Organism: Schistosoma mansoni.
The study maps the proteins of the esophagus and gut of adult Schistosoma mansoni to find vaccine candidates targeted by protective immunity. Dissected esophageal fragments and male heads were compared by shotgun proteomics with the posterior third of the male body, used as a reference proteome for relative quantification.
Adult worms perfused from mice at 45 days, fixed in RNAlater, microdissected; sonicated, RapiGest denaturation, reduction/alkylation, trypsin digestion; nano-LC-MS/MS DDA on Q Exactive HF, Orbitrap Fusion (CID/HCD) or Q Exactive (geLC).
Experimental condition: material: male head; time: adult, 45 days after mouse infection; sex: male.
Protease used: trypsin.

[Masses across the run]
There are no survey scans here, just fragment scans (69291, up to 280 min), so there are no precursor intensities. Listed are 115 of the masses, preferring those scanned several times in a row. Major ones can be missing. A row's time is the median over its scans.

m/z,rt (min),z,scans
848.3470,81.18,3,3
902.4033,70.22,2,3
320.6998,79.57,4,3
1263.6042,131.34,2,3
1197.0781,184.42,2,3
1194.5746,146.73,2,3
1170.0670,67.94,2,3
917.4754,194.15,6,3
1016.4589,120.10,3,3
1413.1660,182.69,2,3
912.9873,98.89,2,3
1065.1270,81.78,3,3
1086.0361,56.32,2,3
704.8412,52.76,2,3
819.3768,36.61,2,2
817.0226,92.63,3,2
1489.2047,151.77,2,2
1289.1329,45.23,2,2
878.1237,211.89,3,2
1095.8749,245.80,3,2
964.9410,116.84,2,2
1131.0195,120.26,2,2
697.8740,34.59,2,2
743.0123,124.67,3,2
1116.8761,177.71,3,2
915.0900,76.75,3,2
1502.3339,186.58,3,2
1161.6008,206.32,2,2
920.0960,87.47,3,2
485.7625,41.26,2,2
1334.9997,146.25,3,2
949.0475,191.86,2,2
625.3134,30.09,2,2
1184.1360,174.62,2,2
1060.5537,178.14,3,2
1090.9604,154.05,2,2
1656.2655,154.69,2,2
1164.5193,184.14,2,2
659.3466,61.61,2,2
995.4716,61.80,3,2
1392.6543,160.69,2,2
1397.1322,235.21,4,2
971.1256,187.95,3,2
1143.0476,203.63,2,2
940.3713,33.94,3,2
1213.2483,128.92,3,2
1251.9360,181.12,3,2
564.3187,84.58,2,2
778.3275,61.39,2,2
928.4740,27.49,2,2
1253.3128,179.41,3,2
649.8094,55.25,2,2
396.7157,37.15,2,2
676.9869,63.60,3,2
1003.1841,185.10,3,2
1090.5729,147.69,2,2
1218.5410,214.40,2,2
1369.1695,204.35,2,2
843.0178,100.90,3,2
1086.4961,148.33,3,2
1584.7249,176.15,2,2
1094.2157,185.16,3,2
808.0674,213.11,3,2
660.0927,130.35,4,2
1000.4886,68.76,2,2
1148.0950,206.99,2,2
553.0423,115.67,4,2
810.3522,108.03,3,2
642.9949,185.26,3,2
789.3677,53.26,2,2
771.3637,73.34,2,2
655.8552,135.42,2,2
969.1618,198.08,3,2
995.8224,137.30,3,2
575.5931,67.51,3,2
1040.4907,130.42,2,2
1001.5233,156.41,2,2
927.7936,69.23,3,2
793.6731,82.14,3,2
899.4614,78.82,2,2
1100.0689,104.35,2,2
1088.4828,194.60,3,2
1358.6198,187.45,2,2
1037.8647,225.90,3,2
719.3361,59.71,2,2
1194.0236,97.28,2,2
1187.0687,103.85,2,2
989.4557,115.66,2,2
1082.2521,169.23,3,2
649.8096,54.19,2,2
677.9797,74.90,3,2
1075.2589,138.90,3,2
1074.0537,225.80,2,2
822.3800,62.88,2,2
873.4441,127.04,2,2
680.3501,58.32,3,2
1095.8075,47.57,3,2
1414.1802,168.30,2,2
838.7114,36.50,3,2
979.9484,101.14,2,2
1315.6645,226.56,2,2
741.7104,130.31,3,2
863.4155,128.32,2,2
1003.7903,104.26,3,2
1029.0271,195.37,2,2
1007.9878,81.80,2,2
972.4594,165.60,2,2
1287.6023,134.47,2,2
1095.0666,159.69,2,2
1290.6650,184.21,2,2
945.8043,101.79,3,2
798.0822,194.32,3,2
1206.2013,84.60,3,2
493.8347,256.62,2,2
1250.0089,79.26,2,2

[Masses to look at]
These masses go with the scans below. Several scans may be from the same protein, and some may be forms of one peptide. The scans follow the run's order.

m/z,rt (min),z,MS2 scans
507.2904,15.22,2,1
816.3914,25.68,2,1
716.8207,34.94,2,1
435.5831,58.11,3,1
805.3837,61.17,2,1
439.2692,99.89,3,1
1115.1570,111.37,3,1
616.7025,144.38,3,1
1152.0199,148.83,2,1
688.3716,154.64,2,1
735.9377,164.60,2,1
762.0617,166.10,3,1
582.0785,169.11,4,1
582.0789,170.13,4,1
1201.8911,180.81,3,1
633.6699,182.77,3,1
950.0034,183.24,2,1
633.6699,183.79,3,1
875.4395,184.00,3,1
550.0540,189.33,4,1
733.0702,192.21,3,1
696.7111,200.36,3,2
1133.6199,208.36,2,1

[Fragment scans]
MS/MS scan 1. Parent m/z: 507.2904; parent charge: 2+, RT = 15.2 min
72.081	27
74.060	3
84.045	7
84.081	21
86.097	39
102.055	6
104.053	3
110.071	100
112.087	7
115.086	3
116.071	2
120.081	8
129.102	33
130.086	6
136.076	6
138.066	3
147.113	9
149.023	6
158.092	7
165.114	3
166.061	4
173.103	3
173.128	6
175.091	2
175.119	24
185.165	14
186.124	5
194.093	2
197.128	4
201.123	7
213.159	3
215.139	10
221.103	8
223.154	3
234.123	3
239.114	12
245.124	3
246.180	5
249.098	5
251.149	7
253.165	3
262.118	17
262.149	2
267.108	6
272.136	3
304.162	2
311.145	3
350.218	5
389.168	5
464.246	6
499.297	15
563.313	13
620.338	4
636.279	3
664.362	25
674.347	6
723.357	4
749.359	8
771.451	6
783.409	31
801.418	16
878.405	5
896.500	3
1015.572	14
Peptide call: VLHTVTTSR
Confidence: high, 99%
Not ruled out: none in contention
Source protein: Eukaryotic translation initiation factor 3 subunit D (A0A5K4F2J9)
Peaks accounted for:
  72.081 imm(V)
  74.060 imm(T)
  86.097 imm(L/I)
  110.071 imm(H)
  112.087 imm(R-17)
  158.092 y_1-17
  173.128 internal TV-28
  175.119 y_1
  185.165 a_2
  201.123 internal TV
  213.159 b_2
  221.103 internal HT-18
  223.154 internal LH-28
  239.114 internal HT
  245.124 y_2-17
  251.149 internal LH
  262.149 y_2
  350.218 b_3
  464.246 y_4
  563.313 y_5
  664.362 y_6
  783.409 y_7-18
  801.418 y_7
  896.500 y_8-18

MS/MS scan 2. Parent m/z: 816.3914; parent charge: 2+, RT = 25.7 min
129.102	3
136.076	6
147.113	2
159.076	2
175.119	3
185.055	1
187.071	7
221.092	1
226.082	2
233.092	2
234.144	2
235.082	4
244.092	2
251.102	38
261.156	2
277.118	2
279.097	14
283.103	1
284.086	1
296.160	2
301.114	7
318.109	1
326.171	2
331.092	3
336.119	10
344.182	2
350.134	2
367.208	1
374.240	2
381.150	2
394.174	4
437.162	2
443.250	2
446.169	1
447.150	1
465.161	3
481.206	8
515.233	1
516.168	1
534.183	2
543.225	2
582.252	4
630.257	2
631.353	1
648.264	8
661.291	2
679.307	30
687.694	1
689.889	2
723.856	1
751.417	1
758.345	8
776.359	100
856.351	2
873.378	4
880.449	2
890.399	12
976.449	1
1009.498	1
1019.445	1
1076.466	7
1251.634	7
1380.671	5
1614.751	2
Peptide call: NHEGGKEELGSVGYR
Confidence: fairly high, 90%
Not ruled out: none in contention
Source protein: Eukaryotic translation initiation factor 3 subunit D (A0A5K4F2J9)
Peaks accounted for:
  136.076 imm(Y)
  175.119 y_1
  235.082 b_2-17
  367.208 y_7-18^2
  381.150 b_3
  751.417 y_7
  880.449 y_8
  976.449 b_9-18
  1009.498 y_9
  1251.634 y_12
  1380.671 y_13

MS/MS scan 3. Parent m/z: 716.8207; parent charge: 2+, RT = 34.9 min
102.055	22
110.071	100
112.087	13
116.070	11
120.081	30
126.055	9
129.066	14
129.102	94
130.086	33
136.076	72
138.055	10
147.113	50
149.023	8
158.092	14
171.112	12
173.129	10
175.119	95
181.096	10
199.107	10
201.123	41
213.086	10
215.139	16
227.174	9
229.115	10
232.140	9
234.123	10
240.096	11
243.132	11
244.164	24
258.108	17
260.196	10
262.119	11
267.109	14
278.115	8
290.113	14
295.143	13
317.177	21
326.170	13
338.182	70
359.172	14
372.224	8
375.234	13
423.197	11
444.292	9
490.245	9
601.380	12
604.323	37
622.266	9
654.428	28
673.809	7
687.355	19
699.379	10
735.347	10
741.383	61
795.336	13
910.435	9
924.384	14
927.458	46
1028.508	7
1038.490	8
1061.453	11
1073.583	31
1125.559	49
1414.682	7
Peptide call: EQIHEMNPDYR with an M+1 precursor
Confidence: high, 98%
Not ruled out: none in contention
Source protein: Putative glycogen synthase kinase 3-related (Gsk3) (G4V7H6)
Peaks accounted for:
  102.055 a_1
  110.071 imm(H)
  112.087 imm(R-17)
  136.076 imm(Y)
  158.092 y_1-17
  175.119 y_1
  240.096 b_2-18
  258.108 b_2
  338.182 y_2
  490.245 b_4-18
  795.336 y_6
  924.384 y_7
  1061.453 y_8

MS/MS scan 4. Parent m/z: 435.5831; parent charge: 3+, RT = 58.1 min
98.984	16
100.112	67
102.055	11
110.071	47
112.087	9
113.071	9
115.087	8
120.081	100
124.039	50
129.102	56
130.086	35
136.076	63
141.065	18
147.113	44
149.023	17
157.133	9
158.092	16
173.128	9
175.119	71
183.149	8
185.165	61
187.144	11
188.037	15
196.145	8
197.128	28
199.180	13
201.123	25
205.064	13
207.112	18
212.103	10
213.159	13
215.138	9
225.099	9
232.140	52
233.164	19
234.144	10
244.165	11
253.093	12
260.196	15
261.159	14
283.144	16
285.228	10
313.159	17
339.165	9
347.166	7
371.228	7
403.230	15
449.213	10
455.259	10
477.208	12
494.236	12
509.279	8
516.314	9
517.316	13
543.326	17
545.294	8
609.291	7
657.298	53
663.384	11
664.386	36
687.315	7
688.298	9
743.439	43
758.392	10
Peptide call: QLDHPNIVQLK
Confidence: fairly high, 90%
Not ruled out: none in contention
Source protein: Putative glycogen synthase kinase 3-related (Gsk3) (G4V7H6)
Peaks accounted for:
  110.071 imm(H)
  129.102 y_1-18
  130.086 y_1-17
  147.113 y_1
  244.165 y_4^2
  260.196 y_2
  339.165 b_3-18
  371.228 y_3-17
  477.208 b_4-17
  494.236 b_4
  687.315 b_6-18
  688.298 b_6-17

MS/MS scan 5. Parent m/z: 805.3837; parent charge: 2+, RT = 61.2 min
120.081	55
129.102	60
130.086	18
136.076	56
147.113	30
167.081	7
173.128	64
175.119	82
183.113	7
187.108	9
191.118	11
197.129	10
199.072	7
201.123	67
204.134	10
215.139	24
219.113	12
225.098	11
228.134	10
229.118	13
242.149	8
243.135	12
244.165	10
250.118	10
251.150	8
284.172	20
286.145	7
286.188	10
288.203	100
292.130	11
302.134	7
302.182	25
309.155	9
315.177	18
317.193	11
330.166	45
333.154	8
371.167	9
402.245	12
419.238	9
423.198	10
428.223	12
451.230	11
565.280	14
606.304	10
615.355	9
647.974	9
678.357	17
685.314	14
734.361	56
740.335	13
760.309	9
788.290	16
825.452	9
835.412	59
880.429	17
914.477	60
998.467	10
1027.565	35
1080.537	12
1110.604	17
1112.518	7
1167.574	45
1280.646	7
Peptide call: SGYQM(+15.99)IGNQGGVLNR
Confidence: fairly high, 90%
Not ruled out: none in contention
Source protein: Eukaryotic translation initiation factor 3 subunit D (A0A5K4F2J9)
Peaks accounted for:
  136.076 imm(Y)
  175.119 y_1
  402.245 y_3
  615.355 y_6
  914.477 y_9
  1027.565 y_10
  1110.604 y_11-64
Probably mixed in: SIEISSLSDLHSHGK (2+, m/z 805.41): y_1 147.113, b_2 201.123, y_2 204.134, b_3 330.166, y_4 428.223, y_5 565.280, y_8 880.429, y_10 1080.537, y_11 1167.574

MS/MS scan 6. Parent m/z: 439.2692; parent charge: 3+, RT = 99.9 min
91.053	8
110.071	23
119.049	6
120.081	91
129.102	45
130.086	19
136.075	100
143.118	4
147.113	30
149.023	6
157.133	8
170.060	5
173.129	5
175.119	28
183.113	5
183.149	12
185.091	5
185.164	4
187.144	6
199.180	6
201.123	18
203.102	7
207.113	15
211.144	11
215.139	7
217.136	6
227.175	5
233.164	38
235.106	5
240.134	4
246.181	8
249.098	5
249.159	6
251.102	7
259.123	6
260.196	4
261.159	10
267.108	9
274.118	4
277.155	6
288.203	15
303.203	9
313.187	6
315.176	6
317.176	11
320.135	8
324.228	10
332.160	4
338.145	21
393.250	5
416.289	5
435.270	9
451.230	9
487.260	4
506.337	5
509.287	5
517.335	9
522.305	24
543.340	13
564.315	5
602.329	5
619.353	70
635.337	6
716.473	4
Peptide call: QKETIPLLFVK
Confidence: high, 99%
Not ruled out: none in contention
Source protein: Putative glycogen synthase kinase 3-related (Gsk3) (G4V7H6)
Peaks accounted for:
  120.081 b_2-18^2
  129.102 y_1-18
  130.086 y_1-17
  147.113 y_1
  185.091 b_3-17^2
  240.134 b_2-17
  246.181 y_2
  324.228 internal IPL
  393.250 y_3
  487.260 b_4
  506.337 y_4
  716.473 y_6
Probably mixed in: EHALLAYTLGVK (3+, m/z 438.92): b_2 267.108, y_3 303.203, b_3 338.145, y_4 416.289, b_4 451.230, y_5 517.335, b_5 564.315

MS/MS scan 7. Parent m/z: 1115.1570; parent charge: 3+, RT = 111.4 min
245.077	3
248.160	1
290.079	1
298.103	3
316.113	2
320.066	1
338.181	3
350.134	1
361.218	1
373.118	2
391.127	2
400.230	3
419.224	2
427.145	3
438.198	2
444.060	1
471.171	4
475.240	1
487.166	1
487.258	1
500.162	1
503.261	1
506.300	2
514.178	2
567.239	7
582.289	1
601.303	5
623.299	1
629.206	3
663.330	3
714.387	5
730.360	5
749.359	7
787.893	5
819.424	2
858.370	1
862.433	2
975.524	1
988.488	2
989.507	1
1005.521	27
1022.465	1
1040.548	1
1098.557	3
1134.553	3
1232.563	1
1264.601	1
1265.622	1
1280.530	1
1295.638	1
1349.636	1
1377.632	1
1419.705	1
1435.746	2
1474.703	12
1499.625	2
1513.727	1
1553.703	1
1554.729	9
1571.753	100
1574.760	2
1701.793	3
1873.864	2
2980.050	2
Peptide call: EDAESDFVSVC(+57.02)ETATEPPNEEPGHINSPQR with an M+2 precursor
Confidence: fairly high, 90%
Not ruled out: none in contention
Source protein: Eukaryotic translation initiation factor 3 subunit D (A0A5K4F2J9)
Peaks accounted for:
  245.077 b_2
  290.079 internal C(+57.02)E
  298.103 b_3-18
  316.113 b_3
  350.134 internal SDF
  373.118 internal C(+57.02)ET-18
  391.127 internal C(+57.02)ET
  400.230 y_3
  427.145 b_4-18
  438.198 internal EPPN
  487.258 y_4
  503.261 y_9^2
  514.178 b_5-18
  567.239 internal PPNEE
  601.303 y_5
  623.299 y_11-18^2
  629.206 b_6-18
  714.387 y_6
  988.488 y_9-17
  1005.521 y_9
  1134.553 y_10
  1474.703 y_13
  1554.729 y_14-17
  1571.753 y_14

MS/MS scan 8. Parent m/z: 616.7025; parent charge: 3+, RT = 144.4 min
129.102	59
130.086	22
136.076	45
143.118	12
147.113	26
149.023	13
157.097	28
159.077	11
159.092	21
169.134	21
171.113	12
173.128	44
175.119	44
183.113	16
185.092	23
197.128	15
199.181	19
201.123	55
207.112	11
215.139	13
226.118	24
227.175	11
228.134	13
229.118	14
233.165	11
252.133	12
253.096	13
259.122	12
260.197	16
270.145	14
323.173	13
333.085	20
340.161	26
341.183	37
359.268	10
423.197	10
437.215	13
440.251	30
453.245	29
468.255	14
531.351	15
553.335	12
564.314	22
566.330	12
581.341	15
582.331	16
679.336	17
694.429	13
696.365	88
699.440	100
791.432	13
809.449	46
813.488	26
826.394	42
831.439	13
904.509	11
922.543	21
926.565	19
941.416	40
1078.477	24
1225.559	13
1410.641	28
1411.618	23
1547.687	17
Peptide call: DIKPQNLLLNPATAVLK
Confidence: high, 99%
Not ruled out: none in contention
Source protein: Putative glycogen synthase kinase 3-related (Gsk3) (G4V7H6)
Peaks accounted for:
  129.102 y_1-18
  130.086 y_1-17
  147.113 y_1
  201.123 a_2
  229.118 b_2
  252.133 internal PAT-18
  260.197 y_2
  270.145 internal PAT
  340.161 internal PQN
  341.183 internal PATA
  359.268 y_3
  440.251 internal PATAV
  453.245 internal PQNL
  468.255 internal KPQN
  531.351 y_5
  553.335 internal PATAVL
  564.314 b_5-18
  566.330 b_10-18^2
  582.331 b_5
  679.336 b_6-17
  696.365 b_6
  699.440 y_7
  791.432 b_7-18
  809.449 b_7
  813.488 y_8
  922.543 b_8
  926.565 y_9
Probably mixed in: SPVTVC(+57.02)GDVHGQFHDMMELFR (4+, m/z 616.28): y_1 175.119, b_2 185.092, y_6 826.394, y_7 941.416, y_8 1078.477, y_12 1547.687

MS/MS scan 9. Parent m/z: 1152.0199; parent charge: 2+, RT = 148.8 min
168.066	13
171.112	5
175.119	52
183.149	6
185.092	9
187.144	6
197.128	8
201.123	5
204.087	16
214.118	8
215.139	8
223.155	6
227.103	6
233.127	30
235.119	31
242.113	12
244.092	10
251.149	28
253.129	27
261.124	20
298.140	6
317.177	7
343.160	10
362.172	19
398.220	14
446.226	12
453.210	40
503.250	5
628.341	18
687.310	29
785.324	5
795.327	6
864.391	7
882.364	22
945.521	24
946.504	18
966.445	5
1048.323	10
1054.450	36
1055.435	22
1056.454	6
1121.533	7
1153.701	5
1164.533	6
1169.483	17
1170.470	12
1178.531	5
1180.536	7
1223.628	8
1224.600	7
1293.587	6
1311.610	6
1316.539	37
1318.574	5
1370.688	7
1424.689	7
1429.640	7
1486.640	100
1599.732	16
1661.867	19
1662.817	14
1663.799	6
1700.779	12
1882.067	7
Peptide call: VGGEPYTLGLFDTAGQEDYDR
Confidence: high, 99%
Not ruled out: none in contention
Source protein: Cell polarity protein (G4VC76)
Peaks accounted for:
  175.119 y_1
  214.118 b_3
  244.092 internal GGE
  343.160 b_4
  362.172 internal PYT
  453.210 y_3
  882.364 y_7
  1054.450 y_9
  1169.483 y_10
  1316.539 y_11
  1429.640 y_12
  1486.640 y_13
  1599.732 y_14
  1700.779 y_15

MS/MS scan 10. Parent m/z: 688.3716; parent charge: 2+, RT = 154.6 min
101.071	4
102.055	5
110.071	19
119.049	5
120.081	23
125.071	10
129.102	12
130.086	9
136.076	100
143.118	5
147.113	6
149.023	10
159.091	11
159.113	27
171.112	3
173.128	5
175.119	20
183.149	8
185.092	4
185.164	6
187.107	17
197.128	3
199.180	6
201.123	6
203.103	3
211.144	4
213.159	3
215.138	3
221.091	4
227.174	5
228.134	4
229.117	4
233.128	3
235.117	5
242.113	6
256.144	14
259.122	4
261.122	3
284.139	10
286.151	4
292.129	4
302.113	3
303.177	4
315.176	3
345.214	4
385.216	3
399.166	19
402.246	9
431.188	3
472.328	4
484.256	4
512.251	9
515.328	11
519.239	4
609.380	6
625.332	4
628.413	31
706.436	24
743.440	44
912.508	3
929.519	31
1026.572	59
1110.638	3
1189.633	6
Peptide call: SVYPWDLIVQR
Confidence: high, 99%
Not ruled out: none in contention
Source protein: Eukaryotic translation initiation factor 3 subunit D (A0A5K4F2J9)
Peaks accounted for:
  101.071 imm(Q)
  136.076 imm(Y)
  159.091 imm(W)
  159.113 a_2
  175.119 y_1
  185.164 internal IV-28
  187.107 b_2
  199.180 internal LI-28
  201.123 internal DL-28
  213.159 internal IV
  227.174 internal LI
  228.134 internal VQ
  229.117 internal DL
  233.128 internal YP-28
  256.144 internal PW-28
  261.122 internal YP
  284.139 internal PW
  286.151 y_2-17
  302.113 internal WD
  303.177 y_2
  385.216 y_3-17
  399.166 internal PWD
  402.246 y_3
  512.251 internal PWDL
  515.328 y_4
  625.332 internal PWDLI
  628.413 y_5
  743.440 y_6
  929.519 y_7
  1026.572 y_8
  1189.633 y_9

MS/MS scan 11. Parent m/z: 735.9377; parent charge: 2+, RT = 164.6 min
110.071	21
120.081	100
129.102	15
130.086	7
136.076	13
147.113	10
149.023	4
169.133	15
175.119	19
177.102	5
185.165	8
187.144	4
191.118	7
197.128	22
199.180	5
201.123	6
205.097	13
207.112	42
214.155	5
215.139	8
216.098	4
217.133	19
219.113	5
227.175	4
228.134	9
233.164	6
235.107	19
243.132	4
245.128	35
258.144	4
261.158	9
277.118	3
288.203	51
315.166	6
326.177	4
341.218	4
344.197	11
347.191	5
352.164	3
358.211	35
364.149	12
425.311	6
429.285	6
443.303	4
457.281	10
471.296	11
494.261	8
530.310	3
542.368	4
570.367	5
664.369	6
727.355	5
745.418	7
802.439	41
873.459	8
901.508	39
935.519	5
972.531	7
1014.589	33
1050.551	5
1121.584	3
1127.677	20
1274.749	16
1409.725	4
Peptide call: VPFLLVGTQIDLR
Confidence: high, 99%
Not ruled out: none in contention
Source protein: Cell polarity protein (G4VC76)
Peaks accounted for:
  120.081 imm(F)
  169.133 a_2
  175.119 y_1
  197.128 b_2
  199.180 internal LL-28
  217.133 internal PF-28
  227.175 internal LL
  233.164 internal FL-28
  245.128 internal PF
  258.144 internal VGT
  261.158 internal FL
  288.203 y_2
  344.197 b_3
  358.211 internal PFL
  429.285 a_4
  457.281 b_4
  471.296 internal PFLL
  542.368 a_5
  570.367 b_5
  745.418 y_6
  802.439 y_7
  901.508 y_8
  1014.589 y_9
  1127.677 y_10
  1274.749 y_11
Probably mixed in: FGFADGTLGLFAEK (2+, m/z 736.88): y_1 147.113, b_2 205.097, y_3 347.191, b_3 352.164, y_4 494.261, y_6 664.369, y_9 935.519, y_10 1050.551, y_11 1121.584

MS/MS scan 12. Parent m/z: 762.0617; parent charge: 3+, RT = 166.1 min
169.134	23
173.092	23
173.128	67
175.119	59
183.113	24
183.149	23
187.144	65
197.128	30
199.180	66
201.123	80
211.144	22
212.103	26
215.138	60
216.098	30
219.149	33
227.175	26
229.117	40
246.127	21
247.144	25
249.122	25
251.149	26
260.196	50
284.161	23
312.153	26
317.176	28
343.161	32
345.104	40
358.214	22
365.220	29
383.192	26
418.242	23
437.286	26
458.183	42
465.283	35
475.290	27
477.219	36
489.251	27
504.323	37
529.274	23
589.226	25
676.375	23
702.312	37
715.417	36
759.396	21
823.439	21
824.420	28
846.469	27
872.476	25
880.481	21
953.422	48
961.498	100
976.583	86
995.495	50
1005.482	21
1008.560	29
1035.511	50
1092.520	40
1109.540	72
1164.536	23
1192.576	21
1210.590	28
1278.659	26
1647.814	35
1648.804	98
Peptide call: unidentified

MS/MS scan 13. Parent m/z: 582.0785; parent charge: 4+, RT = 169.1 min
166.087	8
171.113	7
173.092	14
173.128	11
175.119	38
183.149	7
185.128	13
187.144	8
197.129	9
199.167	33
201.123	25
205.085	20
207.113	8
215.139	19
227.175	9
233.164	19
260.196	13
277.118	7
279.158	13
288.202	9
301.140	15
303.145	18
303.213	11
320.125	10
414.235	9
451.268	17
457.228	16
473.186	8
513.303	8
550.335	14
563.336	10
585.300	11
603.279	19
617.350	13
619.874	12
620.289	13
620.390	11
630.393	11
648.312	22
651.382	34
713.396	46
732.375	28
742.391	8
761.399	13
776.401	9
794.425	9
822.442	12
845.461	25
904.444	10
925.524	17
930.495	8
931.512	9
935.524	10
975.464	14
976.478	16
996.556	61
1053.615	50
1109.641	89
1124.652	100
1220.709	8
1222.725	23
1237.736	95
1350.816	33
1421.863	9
Peptide call: GLKDVFDEAILAALRPPTDRK
Confidence: high, 99%
Not ruled out: none in contention
Source protein: Cell polarity protein (G4VC76)
Peaks accounted for:
  171.113 b_2
  303.213 y_2
  414.235 b_4
  513.303 b_5
  713.396 y_6
  904.444 b_8
  975.464 b_9
  1053.615 y_9
  1124.652 y_10
  1220.709 y_11-17
  1237.736 y_11
  1350.816 y_12
  1421.863 y_13

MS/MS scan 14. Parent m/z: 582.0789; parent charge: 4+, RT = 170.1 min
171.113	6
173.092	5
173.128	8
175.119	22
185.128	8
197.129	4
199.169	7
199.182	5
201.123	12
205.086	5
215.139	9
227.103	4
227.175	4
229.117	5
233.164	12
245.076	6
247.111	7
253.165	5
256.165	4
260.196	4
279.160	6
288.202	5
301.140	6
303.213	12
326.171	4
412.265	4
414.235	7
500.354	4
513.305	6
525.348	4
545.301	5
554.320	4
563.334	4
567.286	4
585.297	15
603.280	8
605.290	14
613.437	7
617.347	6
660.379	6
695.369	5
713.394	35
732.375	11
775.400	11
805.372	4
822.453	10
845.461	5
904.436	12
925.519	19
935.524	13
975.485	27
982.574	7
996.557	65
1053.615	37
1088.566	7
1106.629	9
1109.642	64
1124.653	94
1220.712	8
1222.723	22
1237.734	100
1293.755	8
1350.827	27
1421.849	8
Same precursor as scan 13. The peaks in common include that scan's b_9, y_2, y_6, y_9, y_10, y_11, y_12 and y_13.
Peptide call: GLKDVFDEAILAALRPPTDRK
Confidence: high, 99%
Not ruled out: none in contention
Source protein: Cell polarity protein (G4VC76)
Peaks accounted for:
  171.113 b_2
  185.128 internal AI
  199.182 internal IL-28
  227.175 internal IL
  245.076 internal DE
  256.165 internal LAA
  303.213 y_2
  412.265 internal AALR
  414.235 b_4
  513.305 b_5
  554.320 y_10-17^2
  567.286 internal PPTDR
  660.379 b_6
  713.394 y_6
  775.400 b_7
  904.436 b_8
  975.485 b_9
  982.574 y_8
  1053.615 y_9
  1088.566 b_10
  1106.629 y_10-18
  1124.653 y_10
  1220.712 y_11-17
  1237.734 y_11
  1350.827 y_12
  1421.849 y_13

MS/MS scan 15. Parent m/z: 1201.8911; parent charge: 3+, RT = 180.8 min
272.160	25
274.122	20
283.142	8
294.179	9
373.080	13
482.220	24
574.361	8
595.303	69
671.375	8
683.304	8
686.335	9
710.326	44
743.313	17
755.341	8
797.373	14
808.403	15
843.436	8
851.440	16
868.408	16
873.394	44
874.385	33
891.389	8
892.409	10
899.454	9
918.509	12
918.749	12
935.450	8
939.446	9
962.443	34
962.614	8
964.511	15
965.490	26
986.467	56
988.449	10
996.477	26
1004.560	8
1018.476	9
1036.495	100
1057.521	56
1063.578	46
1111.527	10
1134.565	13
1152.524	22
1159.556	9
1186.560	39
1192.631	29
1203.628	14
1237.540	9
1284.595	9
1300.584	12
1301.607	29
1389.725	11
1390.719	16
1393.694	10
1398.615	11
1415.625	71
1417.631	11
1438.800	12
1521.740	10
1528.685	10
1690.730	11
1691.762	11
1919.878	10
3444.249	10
Peptide call: not identified

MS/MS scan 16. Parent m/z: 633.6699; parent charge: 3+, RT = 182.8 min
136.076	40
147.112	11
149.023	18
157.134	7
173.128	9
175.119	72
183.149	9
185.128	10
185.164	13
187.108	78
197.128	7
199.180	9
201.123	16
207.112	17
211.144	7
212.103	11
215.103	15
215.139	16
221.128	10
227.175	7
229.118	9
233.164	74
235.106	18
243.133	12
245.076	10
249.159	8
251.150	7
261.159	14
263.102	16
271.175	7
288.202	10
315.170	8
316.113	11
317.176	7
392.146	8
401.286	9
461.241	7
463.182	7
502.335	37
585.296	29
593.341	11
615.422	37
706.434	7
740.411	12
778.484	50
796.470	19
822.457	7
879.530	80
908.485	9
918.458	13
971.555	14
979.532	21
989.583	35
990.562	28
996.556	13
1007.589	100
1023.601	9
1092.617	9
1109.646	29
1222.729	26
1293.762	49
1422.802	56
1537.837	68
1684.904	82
Peptide call: DVFDEAILAALRPPTDR
Confidence: high, 99%
Not ruled out: none in contention
Source protein: Cell polarity protein (G4VC76)
Peaks accounted for:
  175.119 y_1
  187.108 a_2
  215.103 b_2
  316.113 internal DEA
  392.146 internal FDE
  463.182 internal FDEA
  585.296 y_5
  908.485 y_8-17
  979.532 y_9-17
  996.556 y_9
  1092.617 y_10-17
  1109.646 y_10
  1222.729 y_11
  1293.762 y_12
  1422.802 y_13
  1537.837 y_14
  1684.904 y_15
Probably mixed in: FIQTYLTLLR (2+, m/z 634.37): b_2 261.159, y_2 288.202, y_3 401.286, y_4 502.335, y_5 615.422, y_6 778.484, y_7 879.530, y_8 1007.589

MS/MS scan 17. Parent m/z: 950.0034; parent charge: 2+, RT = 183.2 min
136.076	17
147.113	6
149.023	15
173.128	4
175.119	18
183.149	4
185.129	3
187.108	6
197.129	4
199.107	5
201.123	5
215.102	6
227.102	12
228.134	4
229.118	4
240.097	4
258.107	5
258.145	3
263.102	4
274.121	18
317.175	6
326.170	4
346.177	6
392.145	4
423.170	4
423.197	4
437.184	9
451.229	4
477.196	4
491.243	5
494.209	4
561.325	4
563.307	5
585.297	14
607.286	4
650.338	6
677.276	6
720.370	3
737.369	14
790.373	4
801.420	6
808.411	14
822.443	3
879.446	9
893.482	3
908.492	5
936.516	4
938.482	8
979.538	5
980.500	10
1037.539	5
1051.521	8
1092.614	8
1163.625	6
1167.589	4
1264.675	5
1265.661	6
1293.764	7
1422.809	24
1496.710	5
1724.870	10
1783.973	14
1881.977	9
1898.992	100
The same neutral mass as scan 16, at another charge and at about the same time. The peaks in common include that scan's b_2, y_1, y_5, y_12 and y_13.
Peptide call: DVFDEAILAALRPPTDR
Confidence: high, 99%
Not ruled out: none in contention
Source protein: Cell polarity protein (G4VC76)
Peaks accounted for:
  175.119 y_1
  187.108 a_2
  215.102 b_2
  392.145 internal FDE
  477.196 b_4
  585.297 y_5
  677.276 b_6
  790.373 b_7
  908.492 y_8-17
  979.538 y_9-17
  1092.614 y_10-17
  1293.764 y_12
  1422.809 y_13
  1724.870 b_16
  1783.973 y_16
  1898.992 parent

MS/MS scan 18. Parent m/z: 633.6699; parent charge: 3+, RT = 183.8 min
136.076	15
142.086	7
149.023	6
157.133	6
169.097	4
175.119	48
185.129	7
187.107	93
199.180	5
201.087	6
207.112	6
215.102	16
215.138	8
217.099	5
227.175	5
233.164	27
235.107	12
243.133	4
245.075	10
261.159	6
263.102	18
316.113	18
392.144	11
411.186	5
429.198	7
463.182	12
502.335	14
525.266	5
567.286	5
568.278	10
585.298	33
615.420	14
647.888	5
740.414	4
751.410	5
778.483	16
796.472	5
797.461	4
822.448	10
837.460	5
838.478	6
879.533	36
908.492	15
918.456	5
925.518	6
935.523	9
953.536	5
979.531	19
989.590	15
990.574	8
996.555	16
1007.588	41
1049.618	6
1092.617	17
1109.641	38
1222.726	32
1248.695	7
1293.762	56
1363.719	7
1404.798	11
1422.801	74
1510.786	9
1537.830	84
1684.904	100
The same precursor as scan 16. Shared peaks include that scan's y_5, y_9, y_10, y_11, y_12, y_13, y_14 and y_15.
Peptide call: DVFDEAILAALRPPTDR
Confidence: high, 99%
Not ruled out: none in contention
Source protein: Cell polarity protein (G4VC76)
Peaks accounted for:
  157.133 internal AI-28
  175.119 y_1
  185.129 internal AI
  187.107 a_2
  199.180 internal IL-28
  201.087 internal EA
  215.102 b_2
  227.175 internal IL
  235.107 internal FD-28
  245.075 internal DE
  263.102 internal FD
  316.113 internal DEA
  392.144 internal FDE
  411.186 internal PPTD
  429.198 internal DEAI
  463.182 internal FDEA
  567.286 y_5-18
  585.298 y_5
  837.460 y_7-17
  908.492 y_8-17
  925.518 y_8
  979.531 y_9-17
  996.555 y_9
  1092.617 y_10-17
  1109.641 y_10
  1222.726 y_11
  1293.762 y_12
  1404.798 y_13-18
  1422.801 y_13
  1537.830 y_14
  1684.904 y_15

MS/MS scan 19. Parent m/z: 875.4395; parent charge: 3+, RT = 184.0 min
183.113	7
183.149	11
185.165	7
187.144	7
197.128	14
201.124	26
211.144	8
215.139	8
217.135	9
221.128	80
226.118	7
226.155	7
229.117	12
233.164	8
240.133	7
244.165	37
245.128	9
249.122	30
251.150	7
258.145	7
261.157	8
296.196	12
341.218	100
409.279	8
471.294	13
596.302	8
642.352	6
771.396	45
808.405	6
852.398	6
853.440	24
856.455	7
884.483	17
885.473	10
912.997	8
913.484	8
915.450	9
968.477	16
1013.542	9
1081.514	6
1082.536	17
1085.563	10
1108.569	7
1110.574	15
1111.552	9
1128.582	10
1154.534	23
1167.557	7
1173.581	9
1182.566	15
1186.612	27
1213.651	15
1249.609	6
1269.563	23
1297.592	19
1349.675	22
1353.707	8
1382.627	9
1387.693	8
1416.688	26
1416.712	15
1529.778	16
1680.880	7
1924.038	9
Peptide call: unidentified

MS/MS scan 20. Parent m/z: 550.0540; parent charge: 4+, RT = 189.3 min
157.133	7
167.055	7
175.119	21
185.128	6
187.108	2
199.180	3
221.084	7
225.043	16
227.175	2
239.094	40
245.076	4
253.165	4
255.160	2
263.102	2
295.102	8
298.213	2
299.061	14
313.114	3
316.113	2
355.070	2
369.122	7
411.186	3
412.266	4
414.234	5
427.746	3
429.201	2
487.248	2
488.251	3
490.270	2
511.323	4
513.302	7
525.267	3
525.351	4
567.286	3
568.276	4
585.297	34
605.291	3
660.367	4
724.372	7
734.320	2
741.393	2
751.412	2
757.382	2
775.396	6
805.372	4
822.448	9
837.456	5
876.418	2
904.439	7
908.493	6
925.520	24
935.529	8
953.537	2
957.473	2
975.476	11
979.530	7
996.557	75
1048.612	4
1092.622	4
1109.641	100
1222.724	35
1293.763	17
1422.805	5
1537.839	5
Relative to scan 13, this peptide measures about 128.10 Da lighter. Shared peaks include scan 13's b_4, b_5, b_8 and b_9. Moved by the same mass: scan 13's y_2 to 175.119 (y_1 here), y_6 to 585.297 (y_5 here), y_9 to 925.520 (y_8 here), y_10 to 996.557 (y_9 here), y_11 to 1109.641 (y_10 here).
Peptide call: GLKDVFDEAILAALRPPTDR
Confidence: high, 99%
Not ruled out: none in contention
Source protein: Cell polarity protein (G4VC76)
Peaks accounted for:
  157.133 internal AI-28
  175.119 y_1
  185.128 internal AI
  199.180 internal IL-28
  227.175 internal IL
  245.076 internal DE
  263.102 internal FD
  298.213 internal AIL
  316.113 internal DEA
  411.186 internal PPTD
  412.266 internal AALR
  414.234 b_4
  427.746 y_7^2
  490.270 y_9-17^2
  513.302 b_5
  567.286 y_5-18
  568.276 y_5-17
  585.297 y_5
  660.367 b_6
  724.372 y_6-17
  741.393 y_6
  757.382 b_7-18
  775.396 b_7
  837.456 y_7-17
  904.439 b_8
  908.493 y_8-17
  925.520 y_8
  957.473 b_9-18
  975.476 b_9
  979.530 y_9-17
  996.557 y_9
  1092.622 y_10-17
  1109.641 y_10
  1222.724 y_11
  1293.763 y_12
  1422.805 y_13
  1537.839 y_14

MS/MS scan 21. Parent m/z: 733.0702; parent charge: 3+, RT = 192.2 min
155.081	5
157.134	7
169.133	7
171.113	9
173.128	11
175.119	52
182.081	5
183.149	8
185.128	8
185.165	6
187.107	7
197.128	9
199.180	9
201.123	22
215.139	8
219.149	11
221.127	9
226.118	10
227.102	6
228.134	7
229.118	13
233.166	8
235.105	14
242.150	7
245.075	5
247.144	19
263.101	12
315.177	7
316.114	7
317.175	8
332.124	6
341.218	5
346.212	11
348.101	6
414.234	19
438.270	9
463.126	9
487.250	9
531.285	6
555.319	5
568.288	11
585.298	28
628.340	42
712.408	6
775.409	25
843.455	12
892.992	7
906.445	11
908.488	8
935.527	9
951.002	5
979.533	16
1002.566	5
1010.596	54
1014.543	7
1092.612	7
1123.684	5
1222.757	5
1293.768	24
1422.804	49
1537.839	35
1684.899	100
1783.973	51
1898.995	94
Same neutral mass as scan 20, at another charge, but 3 min later. The peaks in common include that scan's b_4, y_1, y_5, y_12, y_13 and y_14.
Peptide call: GLKDVFDEAILAALRPPTDR
Confidence: high, 99%
Not ruled out: none in contention
Source protein: Cell polarity protein (G4VC76)
Peaks accounted for:
  157.134 internal AI-28
  171.113 b_2
  175.119 y_1
  185.128 internal AI
  219.149 internal VF-28
  235.105 internal FD-28
  245.075 internal DE
  247.144 internal VF
  263.101 internal FD
  316.114 internal DEA
  414.234 b_4
  555.319 y_10^2
  585.298 y_5
  908.488 y_8-17
  979.533 y_9-17
  1092.612 y_10-17
  1293.768 y_12
  1422.804 y_13
  1537.839 y_14
  1684.899 y_15
  1783.973 y_16
  1898.995 y_17

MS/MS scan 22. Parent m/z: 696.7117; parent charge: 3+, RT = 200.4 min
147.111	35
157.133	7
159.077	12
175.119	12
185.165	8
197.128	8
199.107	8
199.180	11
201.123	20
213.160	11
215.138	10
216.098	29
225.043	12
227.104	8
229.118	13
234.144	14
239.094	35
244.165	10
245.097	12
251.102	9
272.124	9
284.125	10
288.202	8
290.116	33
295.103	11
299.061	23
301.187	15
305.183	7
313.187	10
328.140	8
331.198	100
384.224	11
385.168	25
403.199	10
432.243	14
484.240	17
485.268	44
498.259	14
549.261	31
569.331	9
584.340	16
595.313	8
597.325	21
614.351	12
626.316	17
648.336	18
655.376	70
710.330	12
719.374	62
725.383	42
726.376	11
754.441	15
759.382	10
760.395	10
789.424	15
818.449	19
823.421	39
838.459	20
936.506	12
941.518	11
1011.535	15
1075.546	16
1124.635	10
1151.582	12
Peptide call: VPSEAIQLVSQLLDYTPSK
Confidence: high, 99%
Not ruled out: none in contention
Source protein: Putative glycogen synthase kinase 3-related (Gsk3) (G4V7H6)
Peaks accounted for:
  147.111 y_1
  197.128 b_2
  234.144 y_2
  313.187 y_3-18
  331.198 y_3
  432.243 y_4
  484.240 b_5
  498.259 internal PSEAI
  569.331 a_6
  595.313 y_5
  597.325 b_6
  626.316 internal PSEAIQ
  710.330 y_6
  725.383 b_7
  823.421 y_7
  838.459 b_8
  936.506 y_8
  1151.582 y_10

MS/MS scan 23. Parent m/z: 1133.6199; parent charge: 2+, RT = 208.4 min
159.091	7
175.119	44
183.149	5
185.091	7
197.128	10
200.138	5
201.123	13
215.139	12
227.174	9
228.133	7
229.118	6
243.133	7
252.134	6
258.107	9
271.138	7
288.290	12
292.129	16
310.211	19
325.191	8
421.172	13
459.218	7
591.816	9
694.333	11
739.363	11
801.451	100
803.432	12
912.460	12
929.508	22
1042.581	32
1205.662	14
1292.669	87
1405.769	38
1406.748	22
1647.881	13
Peptide call: LTLYQELLSYLQPSETVLR
Confidence: high, 99%
Not ruled out: none in contention
Source protein: GYF domain-containing protein (A0A3Q0KJR8)
Peaks accounted for:
  175.119 y_1
  185.091 internal PS
  197.128 b_2-18
  201.123 internal LS
  215.139 b_2
  227.174 internal LL
  243.133 internal EL
  258.107 internal QE
  292.129 internal YQ
  310.211 b_3-18
  421.172 internal YQE
  801.451 y_7
  929.508 y_8
  1042.581 y_9
  1205.662 y_10
  1292.669 y_11
  1405.769 y_12
  1647.881 y_14

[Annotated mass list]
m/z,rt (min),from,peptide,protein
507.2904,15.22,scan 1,VLHTVTTSR,Eukaryotic translation initiation factor 3 subunit D (A0A5K4F2J9)
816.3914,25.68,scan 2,NHEGGKEELGSVGYR,Eukaryotic translation initiation factor 3 subunit D (A0A5K4F2J9)
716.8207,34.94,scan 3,EQIHEMNPDYR with an M+1 precursor,Putative glycogen synthase kinase 3-related (Gsk3) (G4V7H6)
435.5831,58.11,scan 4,QLDHPNIVQLK,Putative glycogen synthase kinase 3-related (Gsk3) (G4V7H6)
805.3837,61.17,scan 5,SGYQM(+15.99)IGNQGGVLNR,Eukaryotic translation initiation factor 3 subunit D (A0A5K4F2J9)
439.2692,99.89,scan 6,QKETIPLLFVK,Putative glycogen synthase kinase 3-related (Gsk3) (G4V7H6)
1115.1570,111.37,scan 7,EDAESDFVSVC(+57.02)ETATEPPNEEPGHINSPQR with an M+2 precursor,Eukaryotic translation initiation factor 3 subunit D (A0A5K4F2J9)
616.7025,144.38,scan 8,DIKPQNLLLNPATAVLK,Putative glycogen synthase kinase 3-related (Gsk3) (G4V7H6)
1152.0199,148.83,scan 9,VGGEPYTLGLFDTAGQEDYDR,Cell polarity protein (G4VC76)
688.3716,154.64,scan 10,SVYPWDLIVQR,Eukaryotic translation initiation factor 3 subunit D (A0A5K4F2J9)
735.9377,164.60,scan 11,VPFLLVGTQIDLR,Cell polarity protein (G4VC76)
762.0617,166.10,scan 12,unknown,-
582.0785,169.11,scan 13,GLKDVFDEAILAALRPPTDRK,Cell polarity protein (G4VC76)
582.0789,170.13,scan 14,GLKDVFDEAILAALRPPTDRK,Cell polarity protein (G4VC76)
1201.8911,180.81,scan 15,unknown,-
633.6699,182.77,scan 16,DVFDEAILAALRPPTDR,Cell polarity protein (G4VC76)
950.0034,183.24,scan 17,DVFDEAILAALRPPTDR,Cell polarity protein (G4VC76)
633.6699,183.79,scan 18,DVFDEAILAALRPPTDR,Cell polarity protein (G4VC76)
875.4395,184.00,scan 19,unknown,-
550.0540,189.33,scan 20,GLKDVFDEAILAALRPPTDR,Cell polarity protein (G4VC76)
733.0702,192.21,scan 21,GLKDVFDEAILAALRPPTDR,Cell polarity protein (G4VC76)
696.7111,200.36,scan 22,VPSEAIQLVSQLLDYTPSK,Putative glycogen synthase kinase 3-related (Gsk3) (G4V7H6)
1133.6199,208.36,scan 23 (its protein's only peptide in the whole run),LTLYQELLSYLQPSETVLR,GYF domain-containing protein (A0A3Q0KJR8) (rests on one peptide)

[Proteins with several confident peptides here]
- Scans 1, 2, 5, 7 and 10: 5 peptides of Eukaryotic translation initiation factor 3 subunit D (A0A5K4F2J9). These scans cover residues 127-141, 264-272, 303-313, 324-353 and 403-417 of its 632 residues.
- Scans 3, 4, 6, 8 and 22: 5 peptides of Putative glycogen synthase kinase 3-related (Gsk3) (G4V7H6). These scans cover residues 74-84, 120-130, 152-168, 250-260 and 280-298 of its 463 residues.
- Scans 9, 11, 13, 14, 16, 17, 18, 20 and 21: 5 peptides of Cell polarity protein (G4VC76). These scans cover residues 50-70, 112-124 and 168-188 of its 195 residues.